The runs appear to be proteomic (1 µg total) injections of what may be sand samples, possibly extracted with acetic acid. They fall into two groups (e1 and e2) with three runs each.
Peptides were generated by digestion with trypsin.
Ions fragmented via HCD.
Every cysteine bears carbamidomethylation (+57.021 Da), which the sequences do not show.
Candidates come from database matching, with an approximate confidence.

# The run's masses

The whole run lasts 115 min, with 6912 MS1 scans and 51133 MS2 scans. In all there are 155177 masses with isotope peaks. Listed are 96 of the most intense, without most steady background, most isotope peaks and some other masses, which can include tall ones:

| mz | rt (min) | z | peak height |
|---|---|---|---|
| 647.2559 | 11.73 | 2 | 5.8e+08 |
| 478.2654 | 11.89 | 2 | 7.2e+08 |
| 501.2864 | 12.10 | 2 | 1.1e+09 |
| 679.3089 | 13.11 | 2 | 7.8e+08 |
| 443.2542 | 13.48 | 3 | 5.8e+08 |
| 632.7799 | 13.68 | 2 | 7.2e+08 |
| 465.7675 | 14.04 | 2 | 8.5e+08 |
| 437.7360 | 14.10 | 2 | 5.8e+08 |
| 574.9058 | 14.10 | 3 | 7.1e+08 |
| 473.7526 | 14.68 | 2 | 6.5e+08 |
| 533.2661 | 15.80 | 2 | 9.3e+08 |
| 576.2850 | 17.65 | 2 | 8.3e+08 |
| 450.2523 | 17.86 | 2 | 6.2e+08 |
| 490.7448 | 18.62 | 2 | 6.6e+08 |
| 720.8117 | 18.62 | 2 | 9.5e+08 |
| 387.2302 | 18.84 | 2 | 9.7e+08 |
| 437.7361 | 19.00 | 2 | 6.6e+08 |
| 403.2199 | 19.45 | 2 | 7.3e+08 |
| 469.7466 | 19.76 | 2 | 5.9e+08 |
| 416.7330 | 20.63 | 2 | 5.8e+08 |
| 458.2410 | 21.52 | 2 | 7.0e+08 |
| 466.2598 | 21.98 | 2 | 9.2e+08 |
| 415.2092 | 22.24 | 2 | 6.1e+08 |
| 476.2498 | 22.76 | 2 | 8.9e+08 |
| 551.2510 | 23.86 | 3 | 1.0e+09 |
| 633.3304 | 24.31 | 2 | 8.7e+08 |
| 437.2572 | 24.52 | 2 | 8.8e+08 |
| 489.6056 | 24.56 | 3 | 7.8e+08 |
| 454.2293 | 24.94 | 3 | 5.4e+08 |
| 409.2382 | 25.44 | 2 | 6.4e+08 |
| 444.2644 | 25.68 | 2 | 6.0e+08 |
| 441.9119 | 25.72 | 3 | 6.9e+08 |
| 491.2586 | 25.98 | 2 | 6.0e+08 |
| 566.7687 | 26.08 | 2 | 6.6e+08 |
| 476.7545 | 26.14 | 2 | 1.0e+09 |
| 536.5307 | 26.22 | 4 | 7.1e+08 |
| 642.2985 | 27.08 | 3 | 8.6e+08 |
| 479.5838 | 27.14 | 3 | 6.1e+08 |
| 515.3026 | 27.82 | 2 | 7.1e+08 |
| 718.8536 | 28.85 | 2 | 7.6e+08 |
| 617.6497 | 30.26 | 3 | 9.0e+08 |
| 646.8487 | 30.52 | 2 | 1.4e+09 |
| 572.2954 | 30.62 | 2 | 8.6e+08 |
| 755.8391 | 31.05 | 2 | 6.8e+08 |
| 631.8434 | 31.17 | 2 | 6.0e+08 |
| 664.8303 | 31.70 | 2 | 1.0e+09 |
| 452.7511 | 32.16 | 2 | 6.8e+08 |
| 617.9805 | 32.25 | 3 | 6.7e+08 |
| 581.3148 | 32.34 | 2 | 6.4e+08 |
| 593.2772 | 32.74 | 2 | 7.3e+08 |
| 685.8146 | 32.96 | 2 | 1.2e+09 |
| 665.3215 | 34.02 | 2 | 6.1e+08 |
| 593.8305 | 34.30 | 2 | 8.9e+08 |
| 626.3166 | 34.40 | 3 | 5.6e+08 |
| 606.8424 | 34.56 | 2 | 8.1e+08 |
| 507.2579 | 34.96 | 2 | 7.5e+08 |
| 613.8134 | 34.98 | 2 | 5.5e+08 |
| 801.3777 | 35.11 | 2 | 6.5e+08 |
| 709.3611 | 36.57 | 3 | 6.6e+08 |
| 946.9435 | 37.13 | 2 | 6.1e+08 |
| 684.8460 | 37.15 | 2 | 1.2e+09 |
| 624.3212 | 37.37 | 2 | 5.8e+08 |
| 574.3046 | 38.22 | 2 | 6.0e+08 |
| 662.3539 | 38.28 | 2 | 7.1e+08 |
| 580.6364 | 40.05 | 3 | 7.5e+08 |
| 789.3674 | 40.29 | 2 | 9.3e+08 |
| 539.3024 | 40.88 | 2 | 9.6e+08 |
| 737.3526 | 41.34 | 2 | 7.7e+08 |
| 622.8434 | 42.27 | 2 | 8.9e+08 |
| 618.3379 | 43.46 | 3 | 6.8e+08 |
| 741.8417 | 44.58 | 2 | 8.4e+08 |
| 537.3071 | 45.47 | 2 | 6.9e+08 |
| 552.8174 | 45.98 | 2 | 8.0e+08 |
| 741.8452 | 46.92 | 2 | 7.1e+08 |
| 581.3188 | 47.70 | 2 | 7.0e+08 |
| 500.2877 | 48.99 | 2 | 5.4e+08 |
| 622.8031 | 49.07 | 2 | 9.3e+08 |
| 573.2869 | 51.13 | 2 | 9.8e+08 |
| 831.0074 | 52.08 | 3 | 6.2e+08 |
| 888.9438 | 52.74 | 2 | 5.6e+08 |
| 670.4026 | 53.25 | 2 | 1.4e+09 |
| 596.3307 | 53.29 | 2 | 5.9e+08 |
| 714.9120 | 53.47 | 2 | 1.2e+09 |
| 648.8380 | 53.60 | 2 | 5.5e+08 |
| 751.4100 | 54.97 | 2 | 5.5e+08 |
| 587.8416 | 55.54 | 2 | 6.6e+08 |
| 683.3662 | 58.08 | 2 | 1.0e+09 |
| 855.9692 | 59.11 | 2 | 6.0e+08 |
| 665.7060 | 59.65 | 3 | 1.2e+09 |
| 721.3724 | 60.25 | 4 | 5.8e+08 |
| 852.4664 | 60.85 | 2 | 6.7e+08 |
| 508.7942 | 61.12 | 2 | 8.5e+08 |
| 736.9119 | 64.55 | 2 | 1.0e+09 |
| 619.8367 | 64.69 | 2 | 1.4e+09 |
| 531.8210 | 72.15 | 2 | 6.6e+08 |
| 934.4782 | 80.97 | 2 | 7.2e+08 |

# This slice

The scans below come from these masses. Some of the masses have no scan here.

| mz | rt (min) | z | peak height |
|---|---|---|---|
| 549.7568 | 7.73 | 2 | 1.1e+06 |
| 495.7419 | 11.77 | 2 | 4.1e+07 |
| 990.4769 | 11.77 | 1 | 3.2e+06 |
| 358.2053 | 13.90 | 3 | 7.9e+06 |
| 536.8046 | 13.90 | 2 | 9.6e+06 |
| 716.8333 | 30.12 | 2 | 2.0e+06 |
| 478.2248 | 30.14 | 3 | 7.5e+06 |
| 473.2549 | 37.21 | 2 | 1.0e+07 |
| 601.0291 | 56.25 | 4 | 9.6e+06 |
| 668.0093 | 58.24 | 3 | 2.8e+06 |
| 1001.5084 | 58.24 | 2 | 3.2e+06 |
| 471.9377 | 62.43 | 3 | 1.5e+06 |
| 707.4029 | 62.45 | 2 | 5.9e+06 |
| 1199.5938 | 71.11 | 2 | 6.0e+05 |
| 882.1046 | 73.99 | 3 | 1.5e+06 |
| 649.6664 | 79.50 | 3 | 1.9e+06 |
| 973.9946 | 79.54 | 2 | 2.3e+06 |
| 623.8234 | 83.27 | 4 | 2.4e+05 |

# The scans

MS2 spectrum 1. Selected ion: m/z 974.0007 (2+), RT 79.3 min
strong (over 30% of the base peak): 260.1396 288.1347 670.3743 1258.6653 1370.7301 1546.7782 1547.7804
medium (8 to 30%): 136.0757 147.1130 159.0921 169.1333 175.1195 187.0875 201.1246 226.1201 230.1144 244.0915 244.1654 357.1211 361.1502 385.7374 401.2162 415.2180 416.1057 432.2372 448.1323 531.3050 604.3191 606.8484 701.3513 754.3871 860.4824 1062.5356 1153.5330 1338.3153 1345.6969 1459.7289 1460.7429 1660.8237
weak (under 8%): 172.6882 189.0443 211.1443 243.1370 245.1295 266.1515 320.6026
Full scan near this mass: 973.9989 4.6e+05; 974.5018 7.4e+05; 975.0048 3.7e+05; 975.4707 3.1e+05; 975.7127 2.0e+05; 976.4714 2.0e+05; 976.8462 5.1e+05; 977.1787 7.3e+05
Peptide call: TWISNSPVSDVMVVWAR - 0.99
Assignments: 288.1347 = b2, 1258.6653 = y11, 1547.7804 = y14 M+1, 1546.7782 = y14, 260.1396 = a2, 1062.5356 = y9, 1345.6969 = y12, 531.3050 = y4, 175.1195 = y1, 860.4824 = y7, 159.0921 = W immonium, 1460.7429 = y13 M+1, 432.2372 = y3, 1459.7289 = y13, 201.1246 = IS internal, 401.2162 = b3

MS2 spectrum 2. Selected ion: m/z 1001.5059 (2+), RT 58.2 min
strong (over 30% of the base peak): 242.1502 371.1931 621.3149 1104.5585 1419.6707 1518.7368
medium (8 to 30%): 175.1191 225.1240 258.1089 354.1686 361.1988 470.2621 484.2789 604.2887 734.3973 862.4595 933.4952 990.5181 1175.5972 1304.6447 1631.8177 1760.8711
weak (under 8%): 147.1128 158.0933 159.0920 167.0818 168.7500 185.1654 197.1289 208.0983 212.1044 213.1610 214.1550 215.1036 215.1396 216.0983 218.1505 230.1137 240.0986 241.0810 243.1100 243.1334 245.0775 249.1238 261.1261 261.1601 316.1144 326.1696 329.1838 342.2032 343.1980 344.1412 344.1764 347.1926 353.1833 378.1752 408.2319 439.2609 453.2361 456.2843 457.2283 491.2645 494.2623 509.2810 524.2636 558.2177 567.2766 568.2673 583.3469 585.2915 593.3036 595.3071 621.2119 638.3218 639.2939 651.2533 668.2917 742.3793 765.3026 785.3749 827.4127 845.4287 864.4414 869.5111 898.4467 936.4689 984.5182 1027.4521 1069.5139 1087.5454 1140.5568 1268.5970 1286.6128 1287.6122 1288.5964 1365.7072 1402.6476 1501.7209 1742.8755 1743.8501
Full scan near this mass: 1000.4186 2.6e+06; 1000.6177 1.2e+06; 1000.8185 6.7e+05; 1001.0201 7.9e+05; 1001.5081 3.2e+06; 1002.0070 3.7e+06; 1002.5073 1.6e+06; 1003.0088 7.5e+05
Peptide call: IQEIVDEANGAQLPYWR - 0.99
Assignments: 621.3149 = y4, 371.1931 = b3, 242.1502 = b2, 1419.6707 = y12, 1518.7368 = y13, 1104.5585 = y9, 1175.5972 = y10, 990.5181 = y8, 1304.6447 = y11, 734.3973 = y5, 258.1089 = QE internal, 1631.8177 = y14, 1760.8711 = y15, 175.1191 = y1, 862.4595 = y6, 484.2789 = b4, 470.2621 = QEIV internal, 225.1240 = b2-NH3, 604.2887 = y4-NH3, 933.4952 = y7, 354.1686 = b3-NH3, 361.1988 = y2, 215.1396 = EI-CO internal, 1402.6476 = y12-NH3, 243.1334 = EI internal, 457.2283 = EIVD internal, 353.1833 = b3-H2O, 342.2032 = EIV internal, 1287.6122 = y11-NH3, 524.2636 = y3, 316.1144 = DEA internal, 215.1036 = VD internal, 1501.7209 = y13-NH3, 243.1100 = ANG internal, 456.2843 = a4, 1140.5568 = b11, 845.4287 = y6-NH3, 1743.8501 = y15-NH3, 898.4467 = b8, 1069.5139 = b10, 827.4127 = b7, 1087.5454 = y9-NH3, 240.0986 = QE-H2O internal, 159.0920 = W immonium, 230.1137 = QE-CO internal, 343.1980 = a3, 245.0775 = DE internal, 213.1610 = IV internal, 344.1764 = y2-NH3, 583.3469 = b5, 158.0933 = y1-NH3, 214.1550 = a2, 261.1261 = PY internal, 185.1654 = IV-CO internal

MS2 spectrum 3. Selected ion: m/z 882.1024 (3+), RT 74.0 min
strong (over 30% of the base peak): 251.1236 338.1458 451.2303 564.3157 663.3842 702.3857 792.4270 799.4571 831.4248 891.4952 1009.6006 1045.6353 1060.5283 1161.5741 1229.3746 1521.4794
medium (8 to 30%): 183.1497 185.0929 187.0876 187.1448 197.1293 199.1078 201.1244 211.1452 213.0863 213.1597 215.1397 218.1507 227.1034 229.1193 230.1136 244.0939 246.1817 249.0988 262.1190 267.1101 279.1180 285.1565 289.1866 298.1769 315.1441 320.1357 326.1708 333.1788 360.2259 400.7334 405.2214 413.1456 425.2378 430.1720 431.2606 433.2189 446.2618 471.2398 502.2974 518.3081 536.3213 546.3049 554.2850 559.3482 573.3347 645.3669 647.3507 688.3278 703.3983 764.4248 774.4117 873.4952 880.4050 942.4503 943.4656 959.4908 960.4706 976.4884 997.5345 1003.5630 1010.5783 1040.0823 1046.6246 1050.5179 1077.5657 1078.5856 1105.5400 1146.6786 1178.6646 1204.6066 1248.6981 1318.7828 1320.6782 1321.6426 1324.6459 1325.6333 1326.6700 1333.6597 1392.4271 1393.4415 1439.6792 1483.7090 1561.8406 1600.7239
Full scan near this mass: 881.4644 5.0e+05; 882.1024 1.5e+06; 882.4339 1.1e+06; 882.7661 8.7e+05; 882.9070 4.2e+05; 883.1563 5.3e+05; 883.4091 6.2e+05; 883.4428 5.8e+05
Peptide call: EHALIVEVWQDYTTQEEAAAAAAK - 0.99
Assignments: 891.4952 = b8, 792.4270 = b7, 564.3157 = b5, 831.4248 = y9, 451.2303 = b4, 1060.5283 = y11, 663.3842 = b6, 1161.5741 = y12, 702.3857 = y8, 338.1458 = b3, 1439.6792 = y14, 267.1101 = b2, 959.4908 = y10, 431.2606 = y5, 360.2259 = y4, 573.3347 = y7, 433.2189 = b4-H2O, 502.2974 = y6, 289.1866 = y3, 430.1720 = WQD internal, 1077.5657 = b9, 249.0988 = b2-H2O, 942.4503 = y10-NH3, 244.0939 = QD internal, 218.1507 = y2, 1320.6782 = b11, 201.1244 = y2-NH3, 471.2398 = y10-H2O++, 285.1565 = AAAA internal, 1324.6459 = y13, 230.1136 = TQ internal, 546.3049 = b5-H2O, 229.1193 = VE internal, 315.1441 = WQ internal, 536.3213 = a5, 320.1357 = b3-H2O, 873.4952 = b8-H2O, 645.3669 = b6-H2O, 213.1597 = IV internal, 774.4117 = b7-H2O, 1483.7090 = b12
Probable second peptide in the scan: MFNSSPIAHVENATTPYLLLIGEK, charge 3, m/z 882.47; its peaks: 279.1180 = b2, 333.1788 = y3, 446.2618 = y4, 559.3482 = y5, 1045.6353 = y9, 1146.6786 = y10

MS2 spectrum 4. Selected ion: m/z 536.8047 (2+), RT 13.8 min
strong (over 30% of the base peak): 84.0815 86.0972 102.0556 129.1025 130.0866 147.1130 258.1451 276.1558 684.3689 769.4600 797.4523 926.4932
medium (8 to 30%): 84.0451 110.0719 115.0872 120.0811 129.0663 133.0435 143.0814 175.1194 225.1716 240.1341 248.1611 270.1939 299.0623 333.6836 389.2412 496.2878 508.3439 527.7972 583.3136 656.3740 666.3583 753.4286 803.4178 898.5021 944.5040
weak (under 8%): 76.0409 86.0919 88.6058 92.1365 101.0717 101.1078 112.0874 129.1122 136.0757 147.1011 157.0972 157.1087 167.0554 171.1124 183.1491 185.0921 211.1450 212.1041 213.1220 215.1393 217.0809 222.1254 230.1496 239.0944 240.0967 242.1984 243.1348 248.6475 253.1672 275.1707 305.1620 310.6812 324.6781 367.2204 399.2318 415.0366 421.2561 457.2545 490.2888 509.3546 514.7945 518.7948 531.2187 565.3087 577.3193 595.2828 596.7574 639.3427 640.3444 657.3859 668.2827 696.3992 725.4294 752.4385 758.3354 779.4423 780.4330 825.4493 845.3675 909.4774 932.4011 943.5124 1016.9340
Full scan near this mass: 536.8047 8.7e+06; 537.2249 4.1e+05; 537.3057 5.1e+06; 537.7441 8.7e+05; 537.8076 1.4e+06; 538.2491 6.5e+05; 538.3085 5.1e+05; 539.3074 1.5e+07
Peptide call: RIPESTLEK - 0.99
Assignments: 147.1130 = y1, 86.0972 = L/I immonium, 129.1025 = y1-H2O, 130.0866 = y1-NH3, 84.0815 = K-NH3 immonium, 258.1451 = y2-H2O, 684.3689 = b6, 797.4523 = b7, 926.4932 = b8, 102.0556 = E immonium, 769.4600 = a7, 276.1558 = y2, 84.0451 = E-H2O immonium, 666.3583 = b6-H2O, 898.5021 = a8, 527.7972 = precursor-H2O++, 240.1341 = b4-NH3++, 496.2878 = b4, 270.1939 = b2, 583.3136 = b5, 389.2412 = y3, 803.4178 = y7, 333.6836 = b6-H2O++, 656.3740 = a6, 242.1984 = a2, 565.3087 = b5-H2O, 577.3193 = y5, 101.1078 = K immonium, 112.0874 = R-NH3 immonium, 183.1491 = IP-CO internal, 243.1348 = LE internal, 215.1393 = TL internal, 909.4774 = b8-NH3, 780.4330 = b7-NH3, 779.4423 = b7-H2O, 399.2318 = b7++, 253.1672 = b2-NH3, 248.6475 = b4++, 217.0809 = ES internal, 211.1450 = IP internal, 129.1122 = a1, 490.2888 = y4

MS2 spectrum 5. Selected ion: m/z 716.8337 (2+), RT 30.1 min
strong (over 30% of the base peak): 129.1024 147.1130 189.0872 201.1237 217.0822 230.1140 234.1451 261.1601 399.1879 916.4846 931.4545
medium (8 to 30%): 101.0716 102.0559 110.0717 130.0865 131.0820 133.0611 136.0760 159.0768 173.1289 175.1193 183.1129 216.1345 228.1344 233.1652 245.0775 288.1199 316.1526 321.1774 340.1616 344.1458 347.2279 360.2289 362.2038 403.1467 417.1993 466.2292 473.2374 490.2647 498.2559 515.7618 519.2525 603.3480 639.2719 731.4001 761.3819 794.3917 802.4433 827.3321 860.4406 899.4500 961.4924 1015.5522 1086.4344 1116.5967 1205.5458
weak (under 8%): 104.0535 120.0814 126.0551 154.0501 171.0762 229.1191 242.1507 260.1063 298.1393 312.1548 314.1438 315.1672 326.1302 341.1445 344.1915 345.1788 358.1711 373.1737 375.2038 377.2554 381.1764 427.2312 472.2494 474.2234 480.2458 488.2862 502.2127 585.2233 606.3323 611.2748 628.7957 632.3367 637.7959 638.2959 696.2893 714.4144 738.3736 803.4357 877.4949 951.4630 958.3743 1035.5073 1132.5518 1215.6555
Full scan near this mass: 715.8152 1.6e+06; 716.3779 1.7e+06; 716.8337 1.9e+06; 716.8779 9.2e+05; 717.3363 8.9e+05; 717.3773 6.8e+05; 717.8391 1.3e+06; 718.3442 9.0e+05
Peptide call: SAEDVHGMMQLSK - 0.99
Assignments: 234.1451 = y2, 931.4545 = y8, 129.1024 = y1-H2O, 147.1130 = y1, 794.3917 = y7, 110.0717 = H immonium, 159.0768 = b2, 403.1467 = b4, 131.0820 = a2, 101.0716 = Q immonium, 130.0865 = y1-NH3, 1086.4344 = b10, 216.1345 = y2-H2O, 827.3321 = b8, 639.2719 = b6, 102.0559 = E immonium, 288.1199 = b3, 515.7618 = y9++, 466.2292 = y8++, 344.1458 = EDV internal, 347.2279 = y3, 958.3743 = b9, 104.0535 = M immonium, 611.2748 = a6, 606.3323 = y5, 638.2959 = y11++ M+1, 637.7959 = y11++, 474.2234 = a5, 502.2127 = b5, 696.2893 = b7, 628.7957 = y11-H2O++, 326.1302 = HGM internal
Probable second peptide in the scan: SEVTVNAQLQQSK, charge 2, m/z 716.38; its peaks: 217.0822 = b2, 316.1526 = b3, 362.2038 = y3, 417.1993 = b4, 490.2647 = y4, 603.3480 = y5, 731.4001 = y6, 802.4433 = y7, 916.4846 = y8, 1015.5522 = y9, 1116.5967 = y10

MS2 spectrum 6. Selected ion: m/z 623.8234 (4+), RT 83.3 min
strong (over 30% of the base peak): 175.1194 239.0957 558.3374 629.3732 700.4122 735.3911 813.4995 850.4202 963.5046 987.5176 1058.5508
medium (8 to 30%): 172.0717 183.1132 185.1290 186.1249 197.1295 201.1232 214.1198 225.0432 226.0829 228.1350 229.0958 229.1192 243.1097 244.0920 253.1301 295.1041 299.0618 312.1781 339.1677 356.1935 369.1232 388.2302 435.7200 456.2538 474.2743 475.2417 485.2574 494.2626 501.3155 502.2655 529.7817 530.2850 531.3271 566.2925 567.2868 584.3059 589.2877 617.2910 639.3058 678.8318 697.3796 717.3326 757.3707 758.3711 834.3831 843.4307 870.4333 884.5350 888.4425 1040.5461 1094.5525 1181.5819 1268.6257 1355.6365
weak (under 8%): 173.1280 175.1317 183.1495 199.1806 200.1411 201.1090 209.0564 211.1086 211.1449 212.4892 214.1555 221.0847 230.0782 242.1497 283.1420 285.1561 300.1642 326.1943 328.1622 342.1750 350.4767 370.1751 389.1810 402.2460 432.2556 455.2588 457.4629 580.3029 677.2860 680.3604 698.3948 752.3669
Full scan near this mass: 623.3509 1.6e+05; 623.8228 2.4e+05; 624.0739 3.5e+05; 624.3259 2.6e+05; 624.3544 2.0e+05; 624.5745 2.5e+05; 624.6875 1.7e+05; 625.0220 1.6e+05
Peptide call: EVINQILGGNVSSSMIDLFYHR - 0.99
Assignments: 850.4202 = y6, 735.3911 = y5, 963.5046 = y7, 175.1194 = y1, 1355.6365 = y11, 201.1232 = a2, 584.3059 = b5, 229.1192 = b2, 312.1781 = y2, 1268.6257 = y10, 228.1350 = LGG internal, 229.0958 = GGN internal, 356.1935 = INQ internal, 566.2925 = b5-H2O, 1181.5819 = y9, 697.3796 = b6, 475.2417 = y3, 567.2868 = b5-NH3, 456.2538 = b4, 1094.5525 = y8, 211.1086 = b2-H2O, 342.1750 = LGGN internal, 328.1622 = GGNV internal, 455.2588 = VINQ internal, 680.3604 = b6-NH3
Probable second peptide in the scan: IPSFGIDGTVALAAGLNVR, charge 3, m/z 624.35; its peaks: 211.1449 = b2, 388.2302 = y3, 501.3155 = y4, 502.2655 = b5, 558.3374 = y5, 629.3732 = y6, 700.4122 = y7, 813.4995 = y8, 884.5350 = y9, 888.4425 = b9, 987.5176 = b10, 1058.5508 = b11

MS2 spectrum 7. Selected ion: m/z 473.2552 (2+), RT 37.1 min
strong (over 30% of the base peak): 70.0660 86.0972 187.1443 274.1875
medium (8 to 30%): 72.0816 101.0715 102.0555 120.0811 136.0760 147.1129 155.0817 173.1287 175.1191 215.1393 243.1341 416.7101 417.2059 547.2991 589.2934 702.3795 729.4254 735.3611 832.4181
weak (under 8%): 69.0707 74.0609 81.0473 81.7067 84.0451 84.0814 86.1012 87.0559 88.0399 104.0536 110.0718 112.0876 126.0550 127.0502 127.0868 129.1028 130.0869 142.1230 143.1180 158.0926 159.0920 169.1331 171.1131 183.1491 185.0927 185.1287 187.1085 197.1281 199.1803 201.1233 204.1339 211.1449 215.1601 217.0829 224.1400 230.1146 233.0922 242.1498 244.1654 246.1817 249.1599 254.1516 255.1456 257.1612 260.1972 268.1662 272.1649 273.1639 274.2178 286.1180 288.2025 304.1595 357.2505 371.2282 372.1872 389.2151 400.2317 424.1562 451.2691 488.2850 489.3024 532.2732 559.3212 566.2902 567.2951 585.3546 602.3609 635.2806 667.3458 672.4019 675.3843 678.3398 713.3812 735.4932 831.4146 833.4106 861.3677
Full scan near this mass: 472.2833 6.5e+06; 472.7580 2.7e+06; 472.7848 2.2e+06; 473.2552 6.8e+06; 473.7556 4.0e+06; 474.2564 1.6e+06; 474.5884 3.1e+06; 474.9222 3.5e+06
Peptide call: LPGMFQPR - 0.99
Assignments: 86.0972 = L/I immonium, 70.0660 = P immonium, 416.7101 = y7++, 735.3611 = y6, 175.1191 = y1, 101.0715 = Q immonium, 547.2991 = y4, 120.0811 = F immonium, 832.4181 = y7, 678.3398 = y5, 84.0451 = Q-NH3 immonium, 183.1491 = a2, 104.0536 = M immonium, 400.2317 = y3, 158.0926 = y1-NH3, 255.1456 = y2-NH3, 211.1449 = b2, 112.0876 = R-NH3 immonium, 268.1662 = b3

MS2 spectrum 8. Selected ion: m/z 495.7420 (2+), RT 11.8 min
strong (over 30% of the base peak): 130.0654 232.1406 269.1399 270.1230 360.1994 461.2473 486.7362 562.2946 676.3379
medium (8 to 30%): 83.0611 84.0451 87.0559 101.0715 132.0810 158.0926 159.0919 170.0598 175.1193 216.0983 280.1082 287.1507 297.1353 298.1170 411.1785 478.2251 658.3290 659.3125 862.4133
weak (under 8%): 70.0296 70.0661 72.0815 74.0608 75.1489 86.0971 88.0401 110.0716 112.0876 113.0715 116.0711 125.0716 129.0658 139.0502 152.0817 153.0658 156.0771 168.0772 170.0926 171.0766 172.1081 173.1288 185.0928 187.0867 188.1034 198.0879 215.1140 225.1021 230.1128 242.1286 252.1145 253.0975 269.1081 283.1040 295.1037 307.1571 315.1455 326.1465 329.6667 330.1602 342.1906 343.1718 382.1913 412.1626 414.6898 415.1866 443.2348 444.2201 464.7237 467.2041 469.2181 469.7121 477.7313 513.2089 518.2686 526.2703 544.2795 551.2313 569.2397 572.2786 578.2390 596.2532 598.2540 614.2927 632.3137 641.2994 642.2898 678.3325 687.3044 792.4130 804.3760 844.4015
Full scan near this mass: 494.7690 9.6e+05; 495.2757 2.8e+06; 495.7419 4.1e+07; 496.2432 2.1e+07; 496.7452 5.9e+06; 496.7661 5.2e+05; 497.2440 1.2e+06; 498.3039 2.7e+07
Peptide call: QWNTTQGR - 0.99
Assignments: 676.3379 = y6, 486.7362 = precursor-H2O++, 562.2946 = y5, 461.2473 = y4, 232.1406 = y2, 360.1994 = y3, 287.1507 = a2, 297.1353 = b2-H2O, 298.1170 = b2-NH3, 101.0715 = a1, 159.0919 = W immonium, 659.3125 = y6-NH3, 84.0451 = Q-NH3 immonium, 87.0559 = N immonium, 175.1193 = y1, 658.3290 = y6-H2O, 862.4133 = y7, 411.1785 = b3-H2O, 158.0926 = y1-NH3, 216.0983 = NT internal, 343.1718 = y3-NH3, 112.0876 = R-NH3 immonium, 330.1602 = y6-NH3++, 412.1626 = b3-NH3, 329.6667 = y6-H2O++, 74.0608 = T immonium, 444.2201 = y4-NH3, 198.0879 = NT-H2O internal, 315.1455 = b2, 215.1140 = y2-NH3, 188.1034 = NT-CO internal, 544.2795 = y5-H2O, 513.2089 = b4-NH3, 443.2348 = y4-H2O, 230.1128 = TQ internal, 342.1906 = y3-H2O, 844.4015 = y7-H2O

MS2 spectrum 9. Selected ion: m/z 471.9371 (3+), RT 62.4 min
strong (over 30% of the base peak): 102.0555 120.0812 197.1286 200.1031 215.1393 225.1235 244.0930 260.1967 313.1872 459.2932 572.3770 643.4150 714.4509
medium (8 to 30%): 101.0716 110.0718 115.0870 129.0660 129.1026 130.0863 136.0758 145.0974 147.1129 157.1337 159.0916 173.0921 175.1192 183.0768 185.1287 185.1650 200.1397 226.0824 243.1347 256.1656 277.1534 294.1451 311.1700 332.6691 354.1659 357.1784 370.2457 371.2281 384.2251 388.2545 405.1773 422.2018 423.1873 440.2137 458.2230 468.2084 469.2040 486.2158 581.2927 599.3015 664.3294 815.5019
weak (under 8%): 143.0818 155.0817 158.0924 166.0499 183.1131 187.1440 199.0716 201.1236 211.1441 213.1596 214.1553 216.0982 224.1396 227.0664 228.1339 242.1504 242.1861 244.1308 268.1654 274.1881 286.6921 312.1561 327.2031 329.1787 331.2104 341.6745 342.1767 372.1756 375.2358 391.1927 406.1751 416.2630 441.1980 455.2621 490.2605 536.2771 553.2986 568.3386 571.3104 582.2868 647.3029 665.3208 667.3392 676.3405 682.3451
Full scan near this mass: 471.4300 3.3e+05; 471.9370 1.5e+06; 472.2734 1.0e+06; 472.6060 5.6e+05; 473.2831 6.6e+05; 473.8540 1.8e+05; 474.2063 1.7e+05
Peptide call: EIENITAAIAQLK - 0.99
Assignments: 459.2932 = y4, 572.3770 = y5, 643.4150 = y6, 714.4509 = y7, 215.1393 = a2, 225.1235 = b2-H2O, 102.0555 = a1, 313.1872 = IAQ internal, 260.1967 = y2, 101.0716 = Q immonium, 354.1659 = b3-H2O, 486.2158 = b4, 243.1347 = b2, 815.5019 = y8, 129.1026 = y1-H2O, 388.2545 = y3, 581.2927 = b5-H2O, 147.1129 = y1, 468.2084 = b4-H2O, 371.2281 = y3-NH3, 256.1656 = AAI internal, 370.2457 = y3-H2O, 384.2251 = AIAQ internal, 357.1784 = IEN internal, 130.0863 = y1-NH3, 599.3015 = b5, 458.2230 = a4, 244.1308 = TAA internal, 372.1756 = b3, 327.2031 = AAIA internal, 286.6921 = y5++, 682.3451 = b6-H2O, 571.3104 = a5, 242.1861 = y2-H2O

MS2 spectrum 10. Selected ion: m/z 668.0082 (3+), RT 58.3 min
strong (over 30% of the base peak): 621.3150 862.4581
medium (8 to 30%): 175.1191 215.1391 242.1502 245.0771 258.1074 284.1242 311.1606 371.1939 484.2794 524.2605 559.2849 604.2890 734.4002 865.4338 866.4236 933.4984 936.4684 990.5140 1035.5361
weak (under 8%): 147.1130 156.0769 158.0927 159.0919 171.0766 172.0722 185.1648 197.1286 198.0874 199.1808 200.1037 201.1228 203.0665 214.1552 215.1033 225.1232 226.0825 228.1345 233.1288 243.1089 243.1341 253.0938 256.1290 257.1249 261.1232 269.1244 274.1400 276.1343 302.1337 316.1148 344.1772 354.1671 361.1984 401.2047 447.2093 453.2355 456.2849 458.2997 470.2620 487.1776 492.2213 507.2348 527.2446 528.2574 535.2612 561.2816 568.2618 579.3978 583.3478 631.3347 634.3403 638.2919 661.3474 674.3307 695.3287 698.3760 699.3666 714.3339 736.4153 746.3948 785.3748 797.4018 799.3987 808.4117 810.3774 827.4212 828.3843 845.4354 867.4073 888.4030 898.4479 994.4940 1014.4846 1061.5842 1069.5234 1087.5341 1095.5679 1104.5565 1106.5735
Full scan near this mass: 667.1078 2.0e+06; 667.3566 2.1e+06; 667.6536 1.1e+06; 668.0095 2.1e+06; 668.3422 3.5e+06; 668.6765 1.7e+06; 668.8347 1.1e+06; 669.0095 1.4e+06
Same neutral mass as scan 2, at another charge and at about the same time. Recurring here: scan 2's y2, y3, y4, y5, y6, y7, y8 and y9.
Peptide call: IQEIVDEANGAQLPYWR - 0.99
Assignments: 621.3150 = y4, 862.4581 = y6, 734.4002 = y5, 936.4684 = y16-NH3++, 371.1939 = b3, 242.1502 = b2, 175.1191 = y1, 311.1606 = y4++, 990.5140 = y8, 604.2890 = y4-NH3, 933.4984 = y7, 245.0771 = DE internal, 524.2605 = y3, 484.2794 = b4, 215.1391 = EI-CO internal, 258.1074 = QE internal, 233.1288 = PY-CO internal, 243.1089 = ANG internal, 159.0919 = W immonium, 698.3760 = b6, 361.1984 = y2, 1104.5565 = y9, 225.1232 = b2-NH3, 845.4354 = y6-NH3, 470.2620 = QEIV internal, 344.1772 = y2-NH3, 261.1232 = PY internal, 827.4212 = b7, 1069.5234 = b10, 243.1341 = EI internal, 583.3478 = b5, 214.1552 = a2, 898.4479 = b8, 316.1148 = DEA internal, 200.1037 = AQ internal, 257.1249 = GAQ internal, 456.2849 = a4, 158.0927 = y1-NH3, 172.0722 = NG internal, 810.3774 = b7-NH3, 1087.5341 = y9-NH3, 354.1671 = b3-NH3, 507.2348 = y3-NH3, 215.1033 = VD internal, 994.4940 = b9-H2O

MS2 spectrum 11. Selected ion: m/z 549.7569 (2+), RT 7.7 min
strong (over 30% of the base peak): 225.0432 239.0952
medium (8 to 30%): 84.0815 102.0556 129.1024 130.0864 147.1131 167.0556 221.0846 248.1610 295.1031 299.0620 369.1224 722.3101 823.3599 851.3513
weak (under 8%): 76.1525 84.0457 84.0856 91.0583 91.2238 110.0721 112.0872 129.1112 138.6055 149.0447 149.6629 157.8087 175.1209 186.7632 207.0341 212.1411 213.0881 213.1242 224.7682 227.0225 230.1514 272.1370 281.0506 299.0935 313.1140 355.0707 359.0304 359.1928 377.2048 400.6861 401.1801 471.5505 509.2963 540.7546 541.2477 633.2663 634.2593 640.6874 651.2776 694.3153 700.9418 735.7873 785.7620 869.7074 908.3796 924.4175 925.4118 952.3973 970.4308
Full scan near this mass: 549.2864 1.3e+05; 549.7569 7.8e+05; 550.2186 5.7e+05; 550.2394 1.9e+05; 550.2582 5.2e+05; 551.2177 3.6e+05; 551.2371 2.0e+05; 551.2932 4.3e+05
Peptide call: RDEYSAETK - 0.99
Assignments: 851.3513 = b7, 248.1610 = y2, 129.1024 = y1-H2O, 84.0815 = K-NH3 immonium, 147.1131 = y1, 130.0864 = y1-NH3, 102.0556 = E immonium, 722.3101 = b6, 823.3599 = a7, 540.7546 = precursor-H2O++, 230.1514 = y2-H2O, 633.2663 = b5-H2O, 401.1801 = b3, 694.3153 = a6, 651.2776 = b5, 84.0457 = E-H2O immonium, 952.3973 = b8, 541.2477 = precursor-NH3++, 359.1928 = y3-H2O, 272.1370 = b2, 634.2593 = b5-NH3, 129.1112 = a1, 112.0872 = R-NH3 immonium, 377.2048 = y3

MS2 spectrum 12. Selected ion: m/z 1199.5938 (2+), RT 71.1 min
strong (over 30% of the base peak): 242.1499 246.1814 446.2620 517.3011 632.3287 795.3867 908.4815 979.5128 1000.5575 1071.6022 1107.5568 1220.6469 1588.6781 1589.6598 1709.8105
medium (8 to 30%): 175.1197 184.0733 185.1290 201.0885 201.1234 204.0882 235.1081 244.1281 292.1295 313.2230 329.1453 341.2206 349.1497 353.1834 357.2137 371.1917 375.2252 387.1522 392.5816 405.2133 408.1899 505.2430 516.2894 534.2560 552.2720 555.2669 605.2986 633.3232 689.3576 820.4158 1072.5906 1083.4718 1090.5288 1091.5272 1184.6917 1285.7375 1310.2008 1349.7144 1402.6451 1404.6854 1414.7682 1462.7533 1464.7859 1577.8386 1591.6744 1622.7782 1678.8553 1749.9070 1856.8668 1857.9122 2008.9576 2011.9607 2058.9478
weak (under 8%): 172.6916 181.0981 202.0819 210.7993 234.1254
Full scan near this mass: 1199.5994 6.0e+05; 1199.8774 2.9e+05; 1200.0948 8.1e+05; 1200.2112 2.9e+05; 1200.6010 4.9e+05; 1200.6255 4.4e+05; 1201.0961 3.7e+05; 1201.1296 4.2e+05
Peptide call: ALGVSNFSCNQLQALYDAAEVK - 0.99
Assignments: 632.3287 = y6, 795.3867 = y7, 517.3011 = y5, 979.5128 = y9, 908.4815 = y8, 1709.8105 = y15, 1220.6469 = y11, 1107.5568 = y10, 242.1499 = b3, 246.1814 = y2, 446.2620 = y4, 185.1290 = b2, 1856.8668 = y16, 1091.5272 = y10-NH3 M+1, 375.2252 = y3, 1622.7782 = y14, 313.2230 = a4, 689.3576 = b7, 357.2137 = y3-H2O, 1090.5288 = y10-NH3, 1402.6451 = b13-NH3, 1462.7533 = y13, 387.1522 = DAAE internal, 349.1497 = SNF internal, 341.2206 = b4, 371.1917 = AAEV internal, 244.1281 = GVS internal

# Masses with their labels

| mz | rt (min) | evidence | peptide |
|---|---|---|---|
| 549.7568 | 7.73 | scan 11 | RDEYSAETK |
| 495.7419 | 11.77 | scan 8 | QWNTTQGR |
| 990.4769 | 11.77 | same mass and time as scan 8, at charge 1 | QWNTTQGR |
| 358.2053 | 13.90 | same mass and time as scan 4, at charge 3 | RIPESTLEK |
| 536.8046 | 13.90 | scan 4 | RIPESTLEK |
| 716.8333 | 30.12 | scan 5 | SAEDVHGMMQLSK |
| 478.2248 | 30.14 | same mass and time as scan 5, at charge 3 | SAEDVHGMMQLSK |
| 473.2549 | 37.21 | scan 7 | LPGMFQPR |
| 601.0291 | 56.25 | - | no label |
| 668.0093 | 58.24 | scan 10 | IQEIVDEANGAQLPYWR |
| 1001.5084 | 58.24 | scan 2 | IQEIVDEANGAQLPYWR |
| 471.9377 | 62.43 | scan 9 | EIENITAAIAQLK |
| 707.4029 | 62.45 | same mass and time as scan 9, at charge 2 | EIENITAAIAQLK |
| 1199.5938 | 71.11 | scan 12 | ALGVSNFSCNQLQALYDAAEVK |
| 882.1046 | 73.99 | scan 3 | EHALIVEVWQDYTTQEEAAAAAAK |
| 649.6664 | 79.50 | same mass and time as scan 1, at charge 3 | TWISNSPVSDVMVVWAR |
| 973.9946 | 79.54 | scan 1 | TWISNSPVSDVMVVWAR |
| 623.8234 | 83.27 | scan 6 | EVINQILGGNVSSSMIDLFYHR |